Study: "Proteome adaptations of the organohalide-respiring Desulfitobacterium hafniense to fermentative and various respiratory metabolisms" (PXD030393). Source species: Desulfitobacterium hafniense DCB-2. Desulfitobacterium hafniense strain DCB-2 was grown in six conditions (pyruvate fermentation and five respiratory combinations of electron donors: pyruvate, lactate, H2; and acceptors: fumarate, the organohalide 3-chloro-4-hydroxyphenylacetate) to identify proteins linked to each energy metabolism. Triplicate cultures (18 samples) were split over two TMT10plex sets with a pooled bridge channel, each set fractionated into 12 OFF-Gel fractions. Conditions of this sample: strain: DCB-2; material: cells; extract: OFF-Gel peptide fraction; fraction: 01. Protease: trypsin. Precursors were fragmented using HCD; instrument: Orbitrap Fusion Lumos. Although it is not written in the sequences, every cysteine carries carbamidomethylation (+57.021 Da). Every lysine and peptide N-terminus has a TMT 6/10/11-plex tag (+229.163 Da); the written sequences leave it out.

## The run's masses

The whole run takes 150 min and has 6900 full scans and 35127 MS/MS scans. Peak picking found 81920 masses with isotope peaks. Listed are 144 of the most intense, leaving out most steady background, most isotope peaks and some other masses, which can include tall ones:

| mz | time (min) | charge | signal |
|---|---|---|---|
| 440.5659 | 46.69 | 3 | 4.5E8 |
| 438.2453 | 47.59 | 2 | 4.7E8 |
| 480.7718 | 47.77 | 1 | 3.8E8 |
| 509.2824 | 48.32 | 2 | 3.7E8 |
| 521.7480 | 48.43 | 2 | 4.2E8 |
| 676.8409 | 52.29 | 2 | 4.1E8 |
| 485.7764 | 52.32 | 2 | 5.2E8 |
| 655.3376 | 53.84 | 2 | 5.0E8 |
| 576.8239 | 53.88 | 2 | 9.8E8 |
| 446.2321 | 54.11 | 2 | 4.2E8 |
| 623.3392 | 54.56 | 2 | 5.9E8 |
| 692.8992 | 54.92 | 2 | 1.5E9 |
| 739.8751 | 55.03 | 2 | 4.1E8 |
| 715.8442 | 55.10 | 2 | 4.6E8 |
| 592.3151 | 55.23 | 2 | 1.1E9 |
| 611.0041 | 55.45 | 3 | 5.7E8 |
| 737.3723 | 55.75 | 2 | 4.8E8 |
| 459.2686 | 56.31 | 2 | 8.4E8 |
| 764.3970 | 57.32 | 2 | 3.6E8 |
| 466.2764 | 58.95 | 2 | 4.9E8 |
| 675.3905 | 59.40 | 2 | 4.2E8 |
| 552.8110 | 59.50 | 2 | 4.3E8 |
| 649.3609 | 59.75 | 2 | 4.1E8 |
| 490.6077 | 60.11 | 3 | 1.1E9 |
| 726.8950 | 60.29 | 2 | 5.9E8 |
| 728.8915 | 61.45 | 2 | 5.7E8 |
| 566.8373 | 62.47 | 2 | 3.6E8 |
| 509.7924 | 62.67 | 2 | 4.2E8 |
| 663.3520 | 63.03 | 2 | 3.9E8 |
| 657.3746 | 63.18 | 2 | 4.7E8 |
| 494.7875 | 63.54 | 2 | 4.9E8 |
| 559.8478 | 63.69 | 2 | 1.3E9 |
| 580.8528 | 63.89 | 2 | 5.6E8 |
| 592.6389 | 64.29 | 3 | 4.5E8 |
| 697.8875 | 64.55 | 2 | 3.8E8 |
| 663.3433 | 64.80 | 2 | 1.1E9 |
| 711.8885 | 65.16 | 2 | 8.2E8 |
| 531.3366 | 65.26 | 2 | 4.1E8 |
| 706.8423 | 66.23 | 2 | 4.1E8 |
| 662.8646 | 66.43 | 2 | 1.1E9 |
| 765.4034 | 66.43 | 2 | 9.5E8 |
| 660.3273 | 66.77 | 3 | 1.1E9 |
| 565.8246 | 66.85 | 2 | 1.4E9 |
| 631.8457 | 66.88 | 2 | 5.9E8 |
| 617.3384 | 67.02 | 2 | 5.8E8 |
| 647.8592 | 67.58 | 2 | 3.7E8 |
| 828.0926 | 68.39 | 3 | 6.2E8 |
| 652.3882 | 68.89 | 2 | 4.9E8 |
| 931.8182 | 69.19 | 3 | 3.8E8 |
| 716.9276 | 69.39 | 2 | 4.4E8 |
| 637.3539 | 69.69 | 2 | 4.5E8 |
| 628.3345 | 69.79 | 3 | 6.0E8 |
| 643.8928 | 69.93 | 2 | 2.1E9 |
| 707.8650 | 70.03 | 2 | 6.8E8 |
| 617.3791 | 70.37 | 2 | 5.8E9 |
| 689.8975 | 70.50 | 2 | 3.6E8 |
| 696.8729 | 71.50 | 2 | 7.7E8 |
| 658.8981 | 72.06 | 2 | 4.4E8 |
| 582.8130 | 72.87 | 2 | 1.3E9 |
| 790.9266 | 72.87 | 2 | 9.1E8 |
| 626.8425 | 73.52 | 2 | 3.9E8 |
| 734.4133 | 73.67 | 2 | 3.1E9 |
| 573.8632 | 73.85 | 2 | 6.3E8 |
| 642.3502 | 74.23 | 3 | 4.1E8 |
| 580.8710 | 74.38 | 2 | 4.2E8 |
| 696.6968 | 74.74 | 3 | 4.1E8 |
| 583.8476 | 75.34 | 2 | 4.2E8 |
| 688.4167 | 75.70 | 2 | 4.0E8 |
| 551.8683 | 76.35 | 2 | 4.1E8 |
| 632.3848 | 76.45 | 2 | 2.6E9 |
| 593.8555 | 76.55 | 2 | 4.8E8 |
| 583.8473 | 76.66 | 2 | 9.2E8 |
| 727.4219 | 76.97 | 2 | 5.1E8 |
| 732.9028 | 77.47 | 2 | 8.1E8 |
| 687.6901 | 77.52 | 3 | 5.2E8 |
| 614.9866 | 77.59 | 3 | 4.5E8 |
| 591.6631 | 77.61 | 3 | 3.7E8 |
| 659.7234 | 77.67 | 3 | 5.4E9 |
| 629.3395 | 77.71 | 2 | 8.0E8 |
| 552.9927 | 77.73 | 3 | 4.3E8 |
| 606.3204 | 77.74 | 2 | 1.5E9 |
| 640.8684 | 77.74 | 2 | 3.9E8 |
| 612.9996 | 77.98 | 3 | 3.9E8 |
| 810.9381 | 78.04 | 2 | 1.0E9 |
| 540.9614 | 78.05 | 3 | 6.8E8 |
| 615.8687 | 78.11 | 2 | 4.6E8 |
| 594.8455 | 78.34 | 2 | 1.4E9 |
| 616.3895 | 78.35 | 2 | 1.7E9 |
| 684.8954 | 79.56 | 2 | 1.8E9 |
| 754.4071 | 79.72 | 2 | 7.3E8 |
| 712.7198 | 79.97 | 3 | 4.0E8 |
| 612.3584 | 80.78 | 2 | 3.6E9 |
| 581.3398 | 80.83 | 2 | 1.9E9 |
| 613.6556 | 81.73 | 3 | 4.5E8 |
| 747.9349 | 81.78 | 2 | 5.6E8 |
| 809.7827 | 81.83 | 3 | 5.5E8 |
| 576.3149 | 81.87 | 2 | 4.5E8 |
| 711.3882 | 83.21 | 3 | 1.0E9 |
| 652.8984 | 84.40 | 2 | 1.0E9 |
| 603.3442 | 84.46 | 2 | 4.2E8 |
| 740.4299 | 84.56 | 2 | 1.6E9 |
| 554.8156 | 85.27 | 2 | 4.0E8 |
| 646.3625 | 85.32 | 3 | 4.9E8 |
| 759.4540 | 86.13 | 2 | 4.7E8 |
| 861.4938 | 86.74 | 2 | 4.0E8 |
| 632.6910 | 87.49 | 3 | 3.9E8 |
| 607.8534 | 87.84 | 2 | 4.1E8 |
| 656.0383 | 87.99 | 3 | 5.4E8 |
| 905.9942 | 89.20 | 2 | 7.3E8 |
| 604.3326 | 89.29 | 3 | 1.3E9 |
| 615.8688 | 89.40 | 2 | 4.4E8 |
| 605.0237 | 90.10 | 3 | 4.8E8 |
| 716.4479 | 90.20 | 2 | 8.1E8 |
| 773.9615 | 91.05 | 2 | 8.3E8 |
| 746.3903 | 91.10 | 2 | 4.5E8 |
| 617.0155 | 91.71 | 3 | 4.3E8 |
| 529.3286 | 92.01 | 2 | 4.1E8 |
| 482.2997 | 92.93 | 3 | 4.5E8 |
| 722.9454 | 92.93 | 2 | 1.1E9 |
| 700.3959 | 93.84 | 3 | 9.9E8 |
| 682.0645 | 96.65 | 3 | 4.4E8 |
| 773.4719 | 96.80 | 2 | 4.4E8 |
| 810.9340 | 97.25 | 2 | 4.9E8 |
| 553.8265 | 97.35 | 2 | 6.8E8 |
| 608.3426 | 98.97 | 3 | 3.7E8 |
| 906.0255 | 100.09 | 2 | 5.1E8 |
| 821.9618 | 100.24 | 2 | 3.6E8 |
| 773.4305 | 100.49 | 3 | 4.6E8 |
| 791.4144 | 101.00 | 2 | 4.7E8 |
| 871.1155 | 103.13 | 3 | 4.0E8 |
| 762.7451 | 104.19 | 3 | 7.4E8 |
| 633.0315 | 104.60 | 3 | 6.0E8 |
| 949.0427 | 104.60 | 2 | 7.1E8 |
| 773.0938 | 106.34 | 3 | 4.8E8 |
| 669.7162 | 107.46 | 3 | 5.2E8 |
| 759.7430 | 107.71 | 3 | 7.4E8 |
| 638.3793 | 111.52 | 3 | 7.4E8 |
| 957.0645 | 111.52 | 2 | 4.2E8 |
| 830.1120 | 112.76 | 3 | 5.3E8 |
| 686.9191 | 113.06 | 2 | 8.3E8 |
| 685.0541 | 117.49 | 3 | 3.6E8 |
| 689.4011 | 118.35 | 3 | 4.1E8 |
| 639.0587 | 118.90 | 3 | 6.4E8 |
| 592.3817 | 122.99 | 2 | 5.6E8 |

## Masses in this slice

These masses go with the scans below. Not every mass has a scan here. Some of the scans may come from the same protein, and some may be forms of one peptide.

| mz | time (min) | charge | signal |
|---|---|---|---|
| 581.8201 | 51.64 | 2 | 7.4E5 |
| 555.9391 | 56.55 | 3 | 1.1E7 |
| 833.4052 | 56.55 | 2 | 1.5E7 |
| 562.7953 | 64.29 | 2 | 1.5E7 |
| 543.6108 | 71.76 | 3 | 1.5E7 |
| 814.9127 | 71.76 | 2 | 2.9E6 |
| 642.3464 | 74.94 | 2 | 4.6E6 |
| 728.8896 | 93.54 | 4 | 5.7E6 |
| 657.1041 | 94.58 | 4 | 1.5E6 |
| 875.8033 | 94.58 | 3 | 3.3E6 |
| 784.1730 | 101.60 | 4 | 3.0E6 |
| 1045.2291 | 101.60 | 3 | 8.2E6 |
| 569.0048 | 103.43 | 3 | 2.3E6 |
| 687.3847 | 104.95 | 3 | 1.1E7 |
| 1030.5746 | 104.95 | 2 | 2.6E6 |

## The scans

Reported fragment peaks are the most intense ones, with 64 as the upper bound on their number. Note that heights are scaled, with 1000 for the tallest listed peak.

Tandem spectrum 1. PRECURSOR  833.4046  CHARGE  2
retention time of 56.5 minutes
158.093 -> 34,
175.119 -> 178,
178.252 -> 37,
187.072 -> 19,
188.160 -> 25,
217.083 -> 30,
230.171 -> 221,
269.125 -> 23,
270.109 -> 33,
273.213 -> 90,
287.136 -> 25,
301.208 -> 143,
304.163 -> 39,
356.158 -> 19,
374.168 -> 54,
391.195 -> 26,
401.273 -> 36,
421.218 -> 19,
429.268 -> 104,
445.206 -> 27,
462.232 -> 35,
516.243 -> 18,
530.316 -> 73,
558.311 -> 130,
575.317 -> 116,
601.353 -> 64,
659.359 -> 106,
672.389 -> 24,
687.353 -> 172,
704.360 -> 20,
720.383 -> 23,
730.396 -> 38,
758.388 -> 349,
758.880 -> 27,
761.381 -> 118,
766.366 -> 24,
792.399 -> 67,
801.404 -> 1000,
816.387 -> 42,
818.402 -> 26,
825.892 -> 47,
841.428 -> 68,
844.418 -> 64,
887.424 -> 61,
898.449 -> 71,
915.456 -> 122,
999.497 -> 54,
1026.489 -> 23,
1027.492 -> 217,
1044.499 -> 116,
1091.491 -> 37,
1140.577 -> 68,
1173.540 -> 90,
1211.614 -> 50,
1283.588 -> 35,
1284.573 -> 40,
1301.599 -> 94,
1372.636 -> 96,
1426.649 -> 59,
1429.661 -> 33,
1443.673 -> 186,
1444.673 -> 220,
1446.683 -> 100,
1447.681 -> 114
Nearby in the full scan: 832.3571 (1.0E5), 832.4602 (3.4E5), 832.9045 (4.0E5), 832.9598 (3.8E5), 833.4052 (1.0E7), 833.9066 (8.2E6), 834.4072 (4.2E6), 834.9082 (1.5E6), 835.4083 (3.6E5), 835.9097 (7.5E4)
Candidate sequences:
  AQEEAM[Oxidation]GELASER: confident, 99%
Peak labels:
801.404: prec-CH4SO++
758.388: b5
230.171: tag ion
1027.492: b8-CH4SO
175.119: y1
687.353: b4
301.208: b1
558.311: b3
915.456: y9-CH4SO
761.381: y7
1044.499: y10-CH4SO
575.317: y5
659.359: a4
429.268: b2
1301.599: y12-CH4SO
1173.540: y11-CH4SO
273.213: a1
530.316: a3
898.449: b7-CH4SO
841.428: b6-CH4SO
1140.577: b9-CH4SO
844.418: y8-CH4SO
887.424: b6-H2O
374.168: y3-NH3
1211.614: b10-CH4SO
304.163: y2
730.396: a5
1091.491: b8
401.273: a2
462.232: y4
158.093: y1-NH3
445.206: y4-NH3
391.195: y3
287.136: y2-NH3
704.360: y6

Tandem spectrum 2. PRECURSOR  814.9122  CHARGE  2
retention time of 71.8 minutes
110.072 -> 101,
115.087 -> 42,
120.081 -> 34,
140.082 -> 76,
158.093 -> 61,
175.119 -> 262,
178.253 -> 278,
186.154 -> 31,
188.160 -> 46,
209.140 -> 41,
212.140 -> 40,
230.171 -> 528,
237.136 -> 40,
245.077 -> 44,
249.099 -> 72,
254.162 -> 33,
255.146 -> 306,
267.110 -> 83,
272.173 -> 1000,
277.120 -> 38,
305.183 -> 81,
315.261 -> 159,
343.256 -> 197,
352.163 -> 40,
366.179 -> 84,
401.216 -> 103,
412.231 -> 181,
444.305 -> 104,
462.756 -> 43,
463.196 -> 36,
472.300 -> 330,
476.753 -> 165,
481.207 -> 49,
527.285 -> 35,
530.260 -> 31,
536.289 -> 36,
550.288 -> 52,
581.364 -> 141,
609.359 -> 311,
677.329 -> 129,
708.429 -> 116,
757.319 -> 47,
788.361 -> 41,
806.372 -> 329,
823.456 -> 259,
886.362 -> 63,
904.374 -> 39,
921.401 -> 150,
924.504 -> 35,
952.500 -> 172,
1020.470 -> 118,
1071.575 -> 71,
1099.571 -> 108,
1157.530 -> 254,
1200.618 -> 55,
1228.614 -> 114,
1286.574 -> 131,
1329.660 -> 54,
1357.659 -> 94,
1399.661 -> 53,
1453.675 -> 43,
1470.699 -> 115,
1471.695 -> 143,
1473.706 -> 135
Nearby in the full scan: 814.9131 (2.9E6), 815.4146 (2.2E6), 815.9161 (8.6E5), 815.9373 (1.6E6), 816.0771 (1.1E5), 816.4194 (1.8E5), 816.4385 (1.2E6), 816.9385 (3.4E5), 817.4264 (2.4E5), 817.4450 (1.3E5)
Candidate sequences:
  LEHVDEFEEPR: confident, 99%
Peak labels:
272.173: y2
230.171: tag ion
472.300: b2
806.372: y6
609.359: b3
255.146: y2-NH3
175.119: y1
823.456: b5
1157.530: y9
343.256: b1
412.231: b5++
952.500: b6
476.753: b6++
315.261: a1
921.401: y7
581.364: a3
1286.574: y10
677.329: y5
1020.470: y8
708.429: b4
1228.614: b8
1099.571: b7
444.305: a2
401.216: y3
110.072: Imm-H
1357.659: b9
366.179: int. EHV
267.110: int. EH
249.099: int. EH-H2O
1071.575: a7
158.093: y1-NH3
1200.618: a8
1329.660: a9
550.288: b7++
481.207: int. EHVD
245.077: int. DE
788.361: y6-H2O
209.140: int. HV-CO
352.163: int. HVD
237.136: int. HV
904.374: y7-NH3
277.120: int. EF
924.504: a6
120.081: Imm-F
254.162: y2-H2O
530.260: y4

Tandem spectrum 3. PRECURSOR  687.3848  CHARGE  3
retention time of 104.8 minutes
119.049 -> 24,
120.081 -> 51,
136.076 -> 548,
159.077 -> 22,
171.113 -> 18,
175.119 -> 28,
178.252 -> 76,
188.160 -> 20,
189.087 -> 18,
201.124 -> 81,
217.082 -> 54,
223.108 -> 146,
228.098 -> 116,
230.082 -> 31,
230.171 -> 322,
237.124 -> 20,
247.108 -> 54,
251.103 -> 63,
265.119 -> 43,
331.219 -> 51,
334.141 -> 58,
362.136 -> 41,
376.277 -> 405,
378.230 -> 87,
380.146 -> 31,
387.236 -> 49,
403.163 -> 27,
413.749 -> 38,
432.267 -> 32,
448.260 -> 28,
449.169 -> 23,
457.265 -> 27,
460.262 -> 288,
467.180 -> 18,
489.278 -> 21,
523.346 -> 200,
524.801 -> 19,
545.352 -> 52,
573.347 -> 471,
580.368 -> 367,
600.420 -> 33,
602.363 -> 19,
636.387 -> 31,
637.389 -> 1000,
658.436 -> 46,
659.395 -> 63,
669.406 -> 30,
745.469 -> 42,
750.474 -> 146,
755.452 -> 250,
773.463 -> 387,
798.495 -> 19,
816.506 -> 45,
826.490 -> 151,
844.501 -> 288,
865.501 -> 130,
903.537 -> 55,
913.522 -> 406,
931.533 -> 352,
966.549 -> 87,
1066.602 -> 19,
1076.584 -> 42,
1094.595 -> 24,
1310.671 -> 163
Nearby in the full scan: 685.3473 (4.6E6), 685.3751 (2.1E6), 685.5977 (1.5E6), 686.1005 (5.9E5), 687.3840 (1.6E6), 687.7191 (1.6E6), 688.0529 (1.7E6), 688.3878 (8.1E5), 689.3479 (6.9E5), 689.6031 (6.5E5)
Candidate sequences:
  TELLSASYTDIGGFK: confident, 99%
Peak labels:
637.389: y4
136.076: Imm-Y
573.347: b3
913.522: b7-H2O
376.277: y1
773.463: b5
580.368: y3
931.533: b7
230.171: tag ion
844.501: b6
460.262: b2
755.452: b5-H2O
523.346: y2
1310.671: b10
826.490: b6-H2O
750.474: y5
223.108: int. SY-CO
865.501: y6
966.549: y7
201.124: int. LS
251.103: int. SY
903.537: a7
217.082: int. TD
247.108: int. YT-H2O
545.352: a3
331.219: b1
120.081: Imm-F
816.506: a6
265.119: int. YT
745.469: a5
1076.584: b8-H2O
362.136: int. YTD-H2O
432.267: a2
380.146: int. YTD
1094.595: b8
159.077: int. SA
237.124: int. YT-CO
1066.602: a8
189.087: int. TD-CO
171.113: int. IG
467.180: int. SYTD

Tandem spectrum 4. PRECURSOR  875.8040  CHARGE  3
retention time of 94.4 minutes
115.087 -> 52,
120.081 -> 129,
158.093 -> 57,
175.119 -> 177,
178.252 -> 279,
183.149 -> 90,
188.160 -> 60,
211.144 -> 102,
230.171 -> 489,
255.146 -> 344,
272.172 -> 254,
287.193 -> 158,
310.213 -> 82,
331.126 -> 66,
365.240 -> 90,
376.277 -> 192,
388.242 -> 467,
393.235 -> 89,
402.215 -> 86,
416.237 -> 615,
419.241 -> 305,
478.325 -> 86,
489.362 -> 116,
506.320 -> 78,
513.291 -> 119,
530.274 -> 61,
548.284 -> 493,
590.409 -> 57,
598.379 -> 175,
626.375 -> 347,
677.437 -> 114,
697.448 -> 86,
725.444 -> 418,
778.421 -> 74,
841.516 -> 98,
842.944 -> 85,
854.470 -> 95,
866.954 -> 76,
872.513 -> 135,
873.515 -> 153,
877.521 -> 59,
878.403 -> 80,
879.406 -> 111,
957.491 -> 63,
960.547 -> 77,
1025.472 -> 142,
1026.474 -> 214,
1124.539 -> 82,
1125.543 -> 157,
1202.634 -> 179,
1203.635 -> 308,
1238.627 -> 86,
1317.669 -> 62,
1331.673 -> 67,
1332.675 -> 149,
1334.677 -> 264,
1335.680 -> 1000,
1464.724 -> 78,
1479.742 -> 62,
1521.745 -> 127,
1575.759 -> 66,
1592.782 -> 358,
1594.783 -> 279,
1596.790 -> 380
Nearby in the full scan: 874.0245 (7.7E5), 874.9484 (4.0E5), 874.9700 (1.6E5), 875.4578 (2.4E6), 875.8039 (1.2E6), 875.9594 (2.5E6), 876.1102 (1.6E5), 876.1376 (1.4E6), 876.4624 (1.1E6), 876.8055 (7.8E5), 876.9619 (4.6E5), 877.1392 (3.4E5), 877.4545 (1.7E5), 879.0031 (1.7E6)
Candidate sequences:
  YIM[Oxidation]LRPEEEAAAEAESTLK: fairly confident, 90%
Peak labels:
230.171: tag ion
376.277: y1
287.193: y3-NH3++
489.362: y2
677.437: y4
854.470: prec-CH4SO+++
365.240: a1
393.235: b1
478.325: a2
506.320: b2
877.521: y6
590.409: y3

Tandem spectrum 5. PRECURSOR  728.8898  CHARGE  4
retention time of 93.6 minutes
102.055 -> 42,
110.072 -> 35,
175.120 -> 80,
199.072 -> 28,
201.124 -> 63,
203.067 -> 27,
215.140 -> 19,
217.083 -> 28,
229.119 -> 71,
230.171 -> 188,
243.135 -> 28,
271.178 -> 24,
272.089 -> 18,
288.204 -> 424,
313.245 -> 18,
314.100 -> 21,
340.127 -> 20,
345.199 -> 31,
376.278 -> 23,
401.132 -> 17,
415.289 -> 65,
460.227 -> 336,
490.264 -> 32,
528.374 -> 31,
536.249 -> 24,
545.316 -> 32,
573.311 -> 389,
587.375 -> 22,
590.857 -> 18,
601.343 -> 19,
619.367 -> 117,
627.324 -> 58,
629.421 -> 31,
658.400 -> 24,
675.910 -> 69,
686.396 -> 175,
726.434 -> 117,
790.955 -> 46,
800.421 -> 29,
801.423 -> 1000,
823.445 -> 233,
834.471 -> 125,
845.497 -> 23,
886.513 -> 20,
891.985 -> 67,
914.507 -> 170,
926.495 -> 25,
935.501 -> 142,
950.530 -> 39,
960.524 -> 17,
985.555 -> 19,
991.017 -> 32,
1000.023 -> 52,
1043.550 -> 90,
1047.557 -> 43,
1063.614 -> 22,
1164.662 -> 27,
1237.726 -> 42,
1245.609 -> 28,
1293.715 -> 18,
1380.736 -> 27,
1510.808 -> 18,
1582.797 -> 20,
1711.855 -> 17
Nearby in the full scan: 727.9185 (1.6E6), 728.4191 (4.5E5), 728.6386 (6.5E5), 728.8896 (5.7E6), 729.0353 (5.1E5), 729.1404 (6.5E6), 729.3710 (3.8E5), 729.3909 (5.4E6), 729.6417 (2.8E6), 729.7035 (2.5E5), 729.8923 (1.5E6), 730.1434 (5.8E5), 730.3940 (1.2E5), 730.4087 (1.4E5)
Candidate sequences:
  DDILDLESDSETLGKPVHSDLR: confident, 99%
Peak labels:
801.423: b5
288.204: y2
573.311: b3
460.227: b2
823.445: y7
230.171: tag ion
686.396: b4
914.507: b6
935.501: y15++
834.471: y13++
726.434: y11++
619.367: y9++
1043.550: b7
175.120: y1
229.119: int. DI
675.910: y10++
891.985: y14++
415.289: int. GK
201.124: int. DI-CO
627.324: y5
1000.023: y16++
790.955: y12++
1047.557: y17-H2O++
1237.726: y9
102.055: Imm-E
110.072: Imm-H
490.264: y4
991.017: y16-H2O++
545.316: a3
629.421: int. TLGK
528.374: int. LGK
345.199: b1
243.135: int. LE
199.072: int. ES-H2O
1245.609: b9
217.083: int. ES
203.067: int. SD
926.495: y15-H2O++
271.178: y2-NH3
658.400: a4
536.249: int. PVHSD
886.513: a6
340.127: int. HSD
215.140: int. TL
590.857: y8++

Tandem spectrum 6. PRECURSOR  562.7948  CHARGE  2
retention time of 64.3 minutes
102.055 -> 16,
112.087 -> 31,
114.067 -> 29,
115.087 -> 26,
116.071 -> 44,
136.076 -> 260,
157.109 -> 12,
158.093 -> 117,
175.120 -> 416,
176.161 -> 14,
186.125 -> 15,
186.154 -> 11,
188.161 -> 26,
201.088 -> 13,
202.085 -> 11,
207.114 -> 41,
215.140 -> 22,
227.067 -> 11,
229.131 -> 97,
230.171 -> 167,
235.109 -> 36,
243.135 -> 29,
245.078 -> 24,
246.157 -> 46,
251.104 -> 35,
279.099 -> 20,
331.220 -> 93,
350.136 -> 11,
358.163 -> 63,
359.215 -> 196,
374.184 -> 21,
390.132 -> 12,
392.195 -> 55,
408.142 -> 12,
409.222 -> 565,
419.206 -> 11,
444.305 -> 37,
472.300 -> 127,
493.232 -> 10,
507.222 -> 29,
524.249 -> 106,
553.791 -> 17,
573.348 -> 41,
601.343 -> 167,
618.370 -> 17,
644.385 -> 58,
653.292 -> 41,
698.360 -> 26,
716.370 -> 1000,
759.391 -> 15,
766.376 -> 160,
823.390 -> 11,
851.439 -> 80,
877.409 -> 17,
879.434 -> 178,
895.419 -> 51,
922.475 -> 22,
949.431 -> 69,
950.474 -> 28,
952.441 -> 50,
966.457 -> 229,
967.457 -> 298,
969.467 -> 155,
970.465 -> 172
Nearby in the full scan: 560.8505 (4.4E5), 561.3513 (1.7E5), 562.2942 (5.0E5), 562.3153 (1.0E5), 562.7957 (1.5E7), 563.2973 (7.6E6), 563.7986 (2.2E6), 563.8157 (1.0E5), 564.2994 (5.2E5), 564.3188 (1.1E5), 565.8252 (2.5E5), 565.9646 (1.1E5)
Candidate sequences:
  ELEDYAR: confident, 99%
Peak labels:
716.370: b4
409.222: y3
175.120: y1
136.076: Imm-Y
359.215: b1
879.434: b5
230.171: tag ion
601.343: b3
766.376: y6
472.300: b2
158.093: y1-NH3
524.249: y4
229.131: y2-NH3
331.220: a1
851.439: a5
358.163: int. LED
392.195: y3-NH3
246.157: y2
207.114: int. YA-CO
653.292: y5
573.348: a3
444.305: a2
235.109: int. YA
251.104: int. DY-CO
112.087: Imm-R-NH3
243.135: int. LE
507.222: y4-NH3
950.474: b6
698.360: b4-H2O
245.078: int. ED
922.475: a6
215.140: int. LE-CO
279.099: int. DY
553.791: prec-H2O++
102.055: Imm-E
408.142: int. EDY
157.109: y1-H2O
390.132: int. EDY-H2O
227.067: int. ED-H2O
350.136: int. DYA

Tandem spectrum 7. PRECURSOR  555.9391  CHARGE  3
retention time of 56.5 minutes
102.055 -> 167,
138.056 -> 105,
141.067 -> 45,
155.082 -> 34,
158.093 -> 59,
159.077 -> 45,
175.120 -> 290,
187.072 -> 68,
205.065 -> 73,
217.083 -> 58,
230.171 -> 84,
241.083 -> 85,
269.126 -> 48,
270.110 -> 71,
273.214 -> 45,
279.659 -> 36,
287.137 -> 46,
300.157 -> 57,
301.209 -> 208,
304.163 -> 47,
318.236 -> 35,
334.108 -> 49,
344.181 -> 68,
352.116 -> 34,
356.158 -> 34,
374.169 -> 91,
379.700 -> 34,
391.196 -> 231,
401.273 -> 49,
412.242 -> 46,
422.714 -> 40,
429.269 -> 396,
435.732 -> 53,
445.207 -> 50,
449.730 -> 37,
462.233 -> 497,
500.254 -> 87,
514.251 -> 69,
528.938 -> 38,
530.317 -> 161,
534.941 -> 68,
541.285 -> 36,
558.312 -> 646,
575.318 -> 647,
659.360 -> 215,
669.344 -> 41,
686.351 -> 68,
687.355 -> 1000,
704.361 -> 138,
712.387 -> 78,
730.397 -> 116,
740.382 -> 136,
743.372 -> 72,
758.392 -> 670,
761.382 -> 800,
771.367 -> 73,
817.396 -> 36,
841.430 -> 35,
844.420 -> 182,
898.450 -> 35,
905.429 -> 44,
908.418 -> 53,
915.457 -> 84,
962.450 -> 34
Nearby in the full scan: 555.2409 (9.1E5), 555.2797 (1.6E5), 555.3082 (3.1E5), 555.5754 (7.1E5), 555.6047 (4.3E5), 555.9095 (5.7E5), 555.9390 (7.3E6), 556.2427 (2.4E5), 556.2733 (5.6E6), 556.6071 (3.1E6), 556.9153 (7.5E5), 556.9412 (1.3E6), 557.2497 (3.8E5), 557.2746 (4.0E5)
Same neutral mass as scan 1, in a different charge state and at about the same time. Shared peaks include that scan's b5, y1, y2, y3, y4, y5, y6 and y7.
Candidate sequences:
  AQEEAM[Oxidation]GELASER: confident, 99%
Peak labels:
687.355: b4
761.382: y7
758.392: b5
575.318: y5
558.312: b3
462.233: y4
429.269: b2
175.120: y1
391.196: y3
659.360: a4
301.209: b1
844.420: y8-CH4SO
102.055: Imm-E
530.317: a3
704.361: y6
740.382: b5-H2O
730.397: a5
374.169: y3-NH3
230.171: tag ion
915.457: y9-CH4SO
205.065: int. M[Oxidation]G
743.372: y7-H2O
686.351: y6-H2O
187.072: int. GE
158.093: y1-NH3
217.083: int. SE
300.157: int. GEL
908.418: y8
445.207: y4-NH3
334.108: int. M[Oxidation]GE
401.273: a2
304.163: y2
287.137: y2-NH3
412.242: b2-NH3
159.077: int. AS
141.067: int. AS-H2O
273.214: a1
905.429: b6
669.344: b4-H2O
541.285: b3-NH3
898.450: b7-CH4SO
841.430: b6-CH4SO
962.450: b7

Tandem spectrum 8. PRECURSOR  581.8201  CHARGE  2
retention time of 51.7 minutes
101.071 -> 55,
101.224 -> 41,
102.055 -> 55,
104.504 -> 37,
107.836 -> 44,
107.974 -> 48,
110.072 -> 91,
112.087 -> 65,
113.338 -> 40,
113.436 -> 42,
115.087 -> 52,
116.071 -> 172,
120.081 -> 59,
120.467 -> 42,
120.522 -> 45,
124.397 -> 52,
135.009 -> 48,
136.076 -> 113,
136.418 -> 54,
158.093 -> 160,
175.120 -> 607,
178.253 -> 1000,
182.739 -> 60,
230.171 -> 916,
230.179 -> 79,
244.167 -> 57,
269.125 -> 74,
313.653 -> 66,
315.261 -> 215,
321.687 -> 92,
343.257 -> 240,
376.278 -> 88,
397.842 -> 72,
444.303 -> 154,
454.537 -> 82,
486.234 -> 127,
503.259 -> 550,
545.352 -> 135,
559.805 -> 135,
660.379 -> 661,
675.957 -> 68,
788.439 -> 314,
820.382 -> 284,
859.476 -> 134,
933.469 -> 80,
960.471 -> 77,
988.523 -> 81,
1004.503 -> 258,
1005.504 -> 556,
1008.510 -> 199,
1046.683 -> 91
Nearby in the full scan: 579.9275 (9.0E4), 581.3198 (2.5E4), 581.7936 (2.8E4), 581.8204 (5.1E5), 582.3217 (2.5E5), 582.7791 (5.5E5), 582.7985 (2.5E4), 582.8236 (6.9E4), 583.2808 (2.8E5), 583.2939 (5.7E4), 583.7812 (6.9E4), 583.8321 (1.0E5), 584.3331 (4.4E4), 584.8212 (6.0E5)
Candidate sequences:
  ITTDQAER: confident, 99%
Peak labels:
230.171: tag ion
660.379: b4
175.120: y1
503.259: y4
788.439: b5
820.382: y7
343.257: b1
315.261: a1
158.093: y1-NH3
444.303: b2
545.352: b3
859.476: b6
486.234: y4-NH3
988.523: b7
112.087: Imm-R-NH3
102.055: Imm-E
101.071: Imm-Q

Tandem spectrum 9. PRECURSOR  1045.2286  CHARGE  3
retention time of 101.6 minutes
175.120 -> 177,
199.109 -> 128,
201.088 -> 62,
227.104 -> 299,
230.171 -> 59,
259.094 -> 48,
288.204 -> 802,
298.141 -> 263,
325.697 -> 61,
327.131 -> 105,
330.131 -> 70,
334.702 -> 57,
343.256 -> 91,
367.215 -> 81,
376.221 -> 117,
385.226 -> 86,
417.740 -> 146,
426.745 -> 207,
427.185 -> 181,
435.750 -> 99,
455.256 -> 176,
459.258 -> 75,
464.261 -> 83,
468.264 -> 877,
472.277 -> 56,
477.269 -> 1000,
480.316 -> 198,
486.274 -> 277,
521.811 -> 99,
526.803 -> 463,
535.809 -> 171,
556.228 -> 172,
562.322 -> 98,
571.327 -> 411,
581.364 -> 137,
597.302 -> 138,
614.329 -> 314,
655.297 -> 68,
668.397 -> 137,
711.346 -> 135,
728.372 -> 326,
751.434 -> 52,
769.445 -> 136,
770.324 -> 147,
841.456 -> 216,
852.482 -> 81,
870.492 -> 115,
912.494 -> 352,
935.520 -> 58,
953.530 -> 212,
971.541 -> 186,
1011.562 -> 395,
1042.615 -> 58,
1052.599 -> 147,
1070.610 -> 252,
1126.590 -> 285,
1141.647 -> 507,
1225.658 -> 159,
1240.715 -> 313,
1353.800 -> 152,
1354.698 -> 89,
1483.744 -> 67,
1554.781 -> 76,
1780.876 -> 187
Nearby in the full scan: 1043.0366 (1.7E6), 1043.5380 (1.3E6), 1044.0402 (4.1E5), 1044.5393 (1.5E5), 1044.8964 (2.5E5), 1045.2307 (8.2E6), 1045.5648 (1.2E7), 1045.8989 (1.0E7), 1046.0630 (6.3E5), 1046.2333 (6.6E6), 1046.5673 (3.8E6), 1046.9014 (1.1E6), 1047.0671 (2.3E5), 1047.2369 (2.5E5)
Candidate sequences:
  IHTSTTTVAVLPEAEEVDVAINPNDLR: confident, 99%
Peak labels:
477.269: b7-H2O++
288.204: y2
1141.647: b9
526.803: b8-H2O++
571.327: b9++
1011.562: y9
912.494: y8
728.372: y6
614.329: y5
1240.715: b10
227.104: int. PE
1126.590: y10
486.274: b7++
298.141: int. PEA
1070.610: b8
841.456: y7
953.530: b7-H2O
426.745: b6-H2O++
480.316: b2
1780.876: y16
971.541: b7
427.185: int. PEAE
175.120: y1
556.228: int. PEAEE
535.809: b8++
1225.658: y11
1353.800: b11
1052.599: b8-H2O
597.302: y5-NH3
581.364: b3
668.397: b4
769.445: b5
711.346: y6-NH3
199.109: int. PE-CO
376.221: b5-H2O++
870.492: b6
327.131: int. PND
435.750: b6++
562.322: b9-H2O++
343.256: b1
1354.698: y12
385.226: b5++
852.482: b6-H2O
1554.781: y14
330.131: int. EAE
655.297: int. PEAEEV
1483.744: y13
201.088: int. EA
325.697: b4-H2O++
230.171: tag ion
1042.615: a8
334.702: b4++
751.434: b5-H2O
259.094: int. EE

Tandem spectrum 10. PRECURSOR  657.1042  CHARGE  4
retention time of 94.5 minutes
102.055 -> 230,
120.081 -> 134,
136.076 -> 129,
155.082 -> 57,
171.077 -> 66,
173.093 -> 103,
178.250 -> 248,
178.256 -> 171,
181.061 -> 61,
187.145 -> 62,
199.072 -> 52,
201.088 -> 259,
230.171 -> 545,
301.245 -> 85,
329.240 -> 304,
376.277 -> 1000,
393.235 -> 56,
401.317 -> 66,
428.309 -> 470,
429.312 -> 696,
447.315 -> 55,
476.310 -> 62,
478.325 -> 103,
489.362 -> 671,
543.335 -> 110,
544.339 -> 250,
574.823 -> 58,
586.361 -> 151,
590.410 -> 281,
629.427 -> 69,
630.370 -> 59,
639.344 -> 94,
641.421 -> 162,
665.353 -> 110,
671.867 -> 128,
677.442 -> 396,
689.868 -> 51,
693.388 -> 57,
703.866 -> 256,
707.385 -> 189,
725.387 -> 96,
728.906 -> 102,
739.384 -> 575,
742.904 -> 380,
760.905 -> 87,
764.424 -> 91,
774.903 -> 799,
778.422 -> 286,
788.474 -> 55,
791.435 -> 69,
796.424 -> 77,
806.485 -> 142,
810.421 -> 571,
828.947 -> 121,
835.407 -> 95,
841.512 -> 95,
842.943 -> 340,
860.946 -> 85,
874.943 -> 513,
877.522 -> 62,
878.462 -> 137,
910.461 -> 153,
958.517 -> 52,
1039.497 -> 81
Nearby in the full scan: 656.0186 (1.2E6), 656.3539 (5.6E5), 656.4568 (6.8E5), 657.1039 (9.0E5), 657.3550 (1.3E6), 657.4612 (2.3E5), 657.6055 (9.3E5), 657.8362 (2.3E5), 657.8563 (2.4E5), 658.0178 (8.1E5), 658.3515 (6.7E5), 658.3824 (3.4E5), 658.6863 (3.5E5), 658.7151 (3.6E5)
Same neutral mass as scan 4, at another charge and at about the same time. Recurring here: that scan's b1, y1, y2, y3, y4 and y6.
Candidate sequences:
  YIM[Oxidation]LRPEEEAAAEAESTLK: confident, 99%
Peak labels:
376.277: y1
774.903: b11++
489.362: y2
739.384: b10++
810.421: b12++
230.171: tag ion
874.943: b13++
677.442: y4
590.410: y3
201.088: int. EA
703.866: b9++
102.055: Imm-E
910.461: b14++
806.485: y5
136.076: Imm-Y
173.093: int. EA-CO
478.325: a2
639.344: b8++
877.522: y6
574.823: b7++
393.235: b1
788.474: y5-H2O

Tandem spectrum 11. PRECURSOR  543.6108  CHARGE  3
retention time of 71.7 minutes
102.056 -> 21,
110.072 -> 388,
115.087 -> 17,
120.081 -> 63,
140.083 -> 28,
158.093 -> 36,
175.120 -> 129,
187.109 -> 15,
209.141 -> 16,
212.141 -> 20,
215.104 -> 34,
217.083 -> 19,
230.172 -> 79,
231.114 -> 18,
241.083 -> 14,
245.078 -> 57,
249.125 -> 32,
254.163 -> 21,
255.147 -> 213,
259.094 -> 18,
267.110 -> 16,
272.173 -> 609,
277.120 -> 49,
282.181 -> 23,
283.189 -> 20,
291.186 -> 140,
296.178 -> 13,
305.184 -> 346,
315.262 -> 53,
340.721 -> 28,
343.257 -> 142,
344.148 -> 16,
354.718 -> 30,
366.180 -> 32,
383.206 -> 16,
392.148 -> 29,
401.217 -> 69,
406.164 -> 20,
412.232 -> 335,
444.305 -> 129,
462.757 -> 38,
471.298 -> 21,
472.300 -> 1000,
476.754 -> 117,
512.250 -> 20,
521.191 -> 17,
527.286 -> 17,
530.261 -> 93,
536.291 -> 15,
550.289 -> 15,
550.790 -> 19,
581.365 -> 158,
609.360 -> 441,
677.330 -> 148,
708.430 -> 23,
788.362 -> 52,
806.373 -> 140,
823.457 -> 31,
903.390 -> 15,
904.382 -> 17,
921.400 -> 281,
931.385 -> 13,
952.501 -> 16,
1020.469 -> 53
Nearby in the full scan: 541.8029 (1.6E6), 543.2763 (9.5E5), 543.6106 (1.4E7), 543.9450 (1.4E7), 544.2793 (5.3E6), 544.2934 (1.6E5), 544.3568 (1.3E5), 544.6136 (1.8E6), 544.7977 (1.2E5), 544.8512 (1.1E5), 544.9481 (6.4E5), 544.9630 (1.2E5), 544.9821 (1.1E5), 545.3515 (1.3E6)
The same neutral mass as scan 2, at another charge and at about the same time. The peaks in common include scan 2's y1, y2, y3, y4, y5, y6, y7 and y8.
Candidate sequences:
  LEHVDEFEEPR: confident, 99%
Peak labels:
472.300: b2
272.173: y2
609.360: b3
110.072: Imm-H
305.184: b3++
412.232: b5++
921.400: y7
255.147: y2-NH3
581.365: a3
677.330: y5
343.257: b1
806.373: y6
444.305: a2
175.120: y1
476.754: b6++
530.261: y4
230.172: tag ion
401.217: y3
120.081: Imm-F
245.078: int. DE
315.262: a1
1020.469: y8
788.362: y6-H2O
277.120: int. EF
158.093: y1-NH3
215.104: int. VD
249.125: int. EF-CO
366.180: int. EHV
823.457: b5
354.718: b4++
392.148: int. DEF
708.430: b4
102.056: Imm-E
254.163: y2-H2O
406.164: int. EFE
512.250: y4-H2O
217.083: int. DE-CO
550.790: b7++ isotope
259.094: int. EE
904.382: y7-NH3
521.191: int. DEFE
267.110: int. EH
952.501: b6
344.148: int. VDE
383.206: y3-H2O
187.109: int. VD-CO
550.289: b7++
903.390: y7-H2O
241.083: int. EE-H2O
296.178: b3-H2O++

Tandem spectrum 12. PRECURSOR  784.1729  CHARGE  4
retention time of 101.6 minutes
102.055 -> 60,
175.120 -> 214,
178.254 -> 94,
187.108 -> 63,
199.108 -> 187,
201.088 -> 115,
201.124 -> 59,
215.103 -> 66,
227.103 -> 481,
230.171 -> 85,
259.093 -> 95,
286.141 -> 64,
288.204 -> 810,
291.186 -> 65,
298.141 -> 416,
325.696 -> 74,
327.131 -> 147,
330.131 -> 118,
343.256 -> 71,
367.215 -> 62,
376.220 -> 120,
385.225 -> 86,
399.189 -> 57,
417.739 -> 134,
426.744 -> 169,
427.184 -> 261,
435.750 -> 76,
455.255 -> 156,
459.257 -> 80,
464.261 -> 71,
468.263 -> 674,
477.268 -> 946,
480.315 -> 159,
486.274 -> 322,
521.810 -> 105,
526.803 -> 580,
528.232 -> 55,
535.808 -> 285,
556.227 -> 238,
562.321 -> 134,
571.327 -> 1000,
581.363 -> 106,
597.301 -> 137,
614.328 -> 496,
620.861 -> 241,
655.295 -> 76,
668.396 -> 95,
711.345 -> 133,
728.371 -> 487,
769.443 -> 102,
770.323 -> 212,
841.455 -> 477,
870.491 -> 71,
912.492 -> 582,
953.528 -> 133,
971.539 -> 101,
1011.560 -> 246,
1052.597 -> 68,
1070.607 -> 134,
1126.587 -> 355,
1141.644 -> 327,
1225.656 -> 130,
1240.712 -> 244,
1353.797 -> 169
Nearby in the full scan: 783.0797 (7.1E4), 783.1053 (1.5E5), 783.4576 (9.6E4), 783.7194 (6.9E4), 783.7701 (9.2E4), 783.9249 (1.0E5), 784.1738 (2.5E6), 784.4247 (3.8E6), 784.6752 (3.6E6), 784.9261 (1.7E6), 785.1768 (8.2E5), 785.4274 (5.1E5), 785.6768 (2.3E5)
Same neutral mass as scan 9, at another charge and at about the same time. Shared peaks include scan 9's y2, y5, y6, y7, y8, y9, y10 and y11.
Candidate sequences:
  IHTSTTTVAVLPEAEEVDVAINPNDLR: confident, 99%
Peak labels:
571.327: b9++
477.268: b7-H2O++
288.204: y2
912.492: y8
526.803: b8-H2O++
614.328: y5
728.371: y6
227.103: int. PE
841.455: y7
298.141: int. PEA
1126.587: y10
1141.644: b9
486.274: b7++
535.808: b8++
427.184: int. PEAE
1011.560: y9
1240.712: b10
620.861: b10++
556.227: int. PEAEE
175.120: y1
199.108: int. PE-CO
1353.797: b11
426.744: b6-H2O++
480.315: b2
327.131: int. PND
597.301: y5-NH3
562.321: b9-H2O++
1070.607: b8
953.528: b7-H2O
711.345: y6-NH3
1225.656: y11
376.220: b5-H2O++
330.131: int. EAE
201.088: int. EA
581.363: b3
769.443: b5
971.539: b7
259.093: int. EE
668.396: b4
385.225: b5++
230.171: tag ion
435.750: b6++
655.295: int. PEAEEV
325.696: b4-H2O++
343.256: b1
870.491: b6
1052.597: b8-H2O
215.103: int. VD
291.186: b3++
286.141: int. DVA
187.108: int. VD-CO
102.055: Imm-E
201.124: int. TV

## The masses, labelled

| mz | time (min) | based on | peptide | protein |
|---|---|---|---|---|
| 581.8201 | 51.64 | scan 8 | ITTDQAER | prfA |
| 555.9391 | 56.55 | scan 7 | AQEEAM[Oxidation]GELASER | prfA |
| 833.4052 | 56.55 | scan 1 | AQEEAM[Oxidation]GELASER | prfA |
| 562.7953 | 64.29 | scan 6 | ELEDYAR | Farnesyl diphosphate synthase (B8FQ48) |
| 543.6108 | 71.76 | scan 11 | LEHVDEFEEPR | Uncharacterized protein (B8FUY6) |
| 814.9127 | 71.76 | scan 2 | LEHVDEFEEPR | Uncharacterized protein (B8FUY6) |
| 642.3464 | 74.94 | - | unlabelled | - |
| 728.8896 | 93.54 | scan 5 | DDILDLESDSETLGKPVHSDLR | Farnesyl diphosphate synthase (B8FQ48) |
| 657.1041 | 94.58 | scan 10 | YIM[Oxidation]LRPEEEAAAEAESTLK | Uncharacterized protein (B8FUY6) |
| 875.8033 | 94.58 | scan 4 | YIM[Oxidation]LRPEEEAAAEAESTLK | Uncharacterized protein (B8FUY6) |
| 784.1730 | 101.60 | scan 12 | IHTSTTTVAVLPEAEEVDVAINPNDLR | prfA |
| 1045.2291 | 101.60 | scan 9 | IHTSTTTVAVLPEAEEVDVAINPNDLR | prfA |
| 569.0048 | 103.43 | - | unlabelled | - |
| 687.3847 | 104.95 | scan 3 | TELLSASYTDIGGFK | prfA |
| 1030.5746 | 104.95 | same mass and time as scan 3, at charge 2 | TELLSASYTDIGGFK | prfA |

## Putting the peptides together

- Scans 1, 3, 7, 8, 9 and 12: 4 peptides of Peptide chain release factor 1 (prfA, B8FZ76). These scans cover residues 145-159, 195-221, 280-292 and 343-350 of its 355 residues.
- Scans 2, 4, 10 and 11: 2 peptides of Uncharacterized protein (Dhaf_0565, B8FUY6). These scans cover residues 5-23 and 82-92 of its 116 residues.
- Scans 5 and 6: 2 peptides of Farnesyl diphosphate synthase (Dhaf_3491, B8FQ48). These scans cover residues 6-12 and 217-238 of its 290 residues.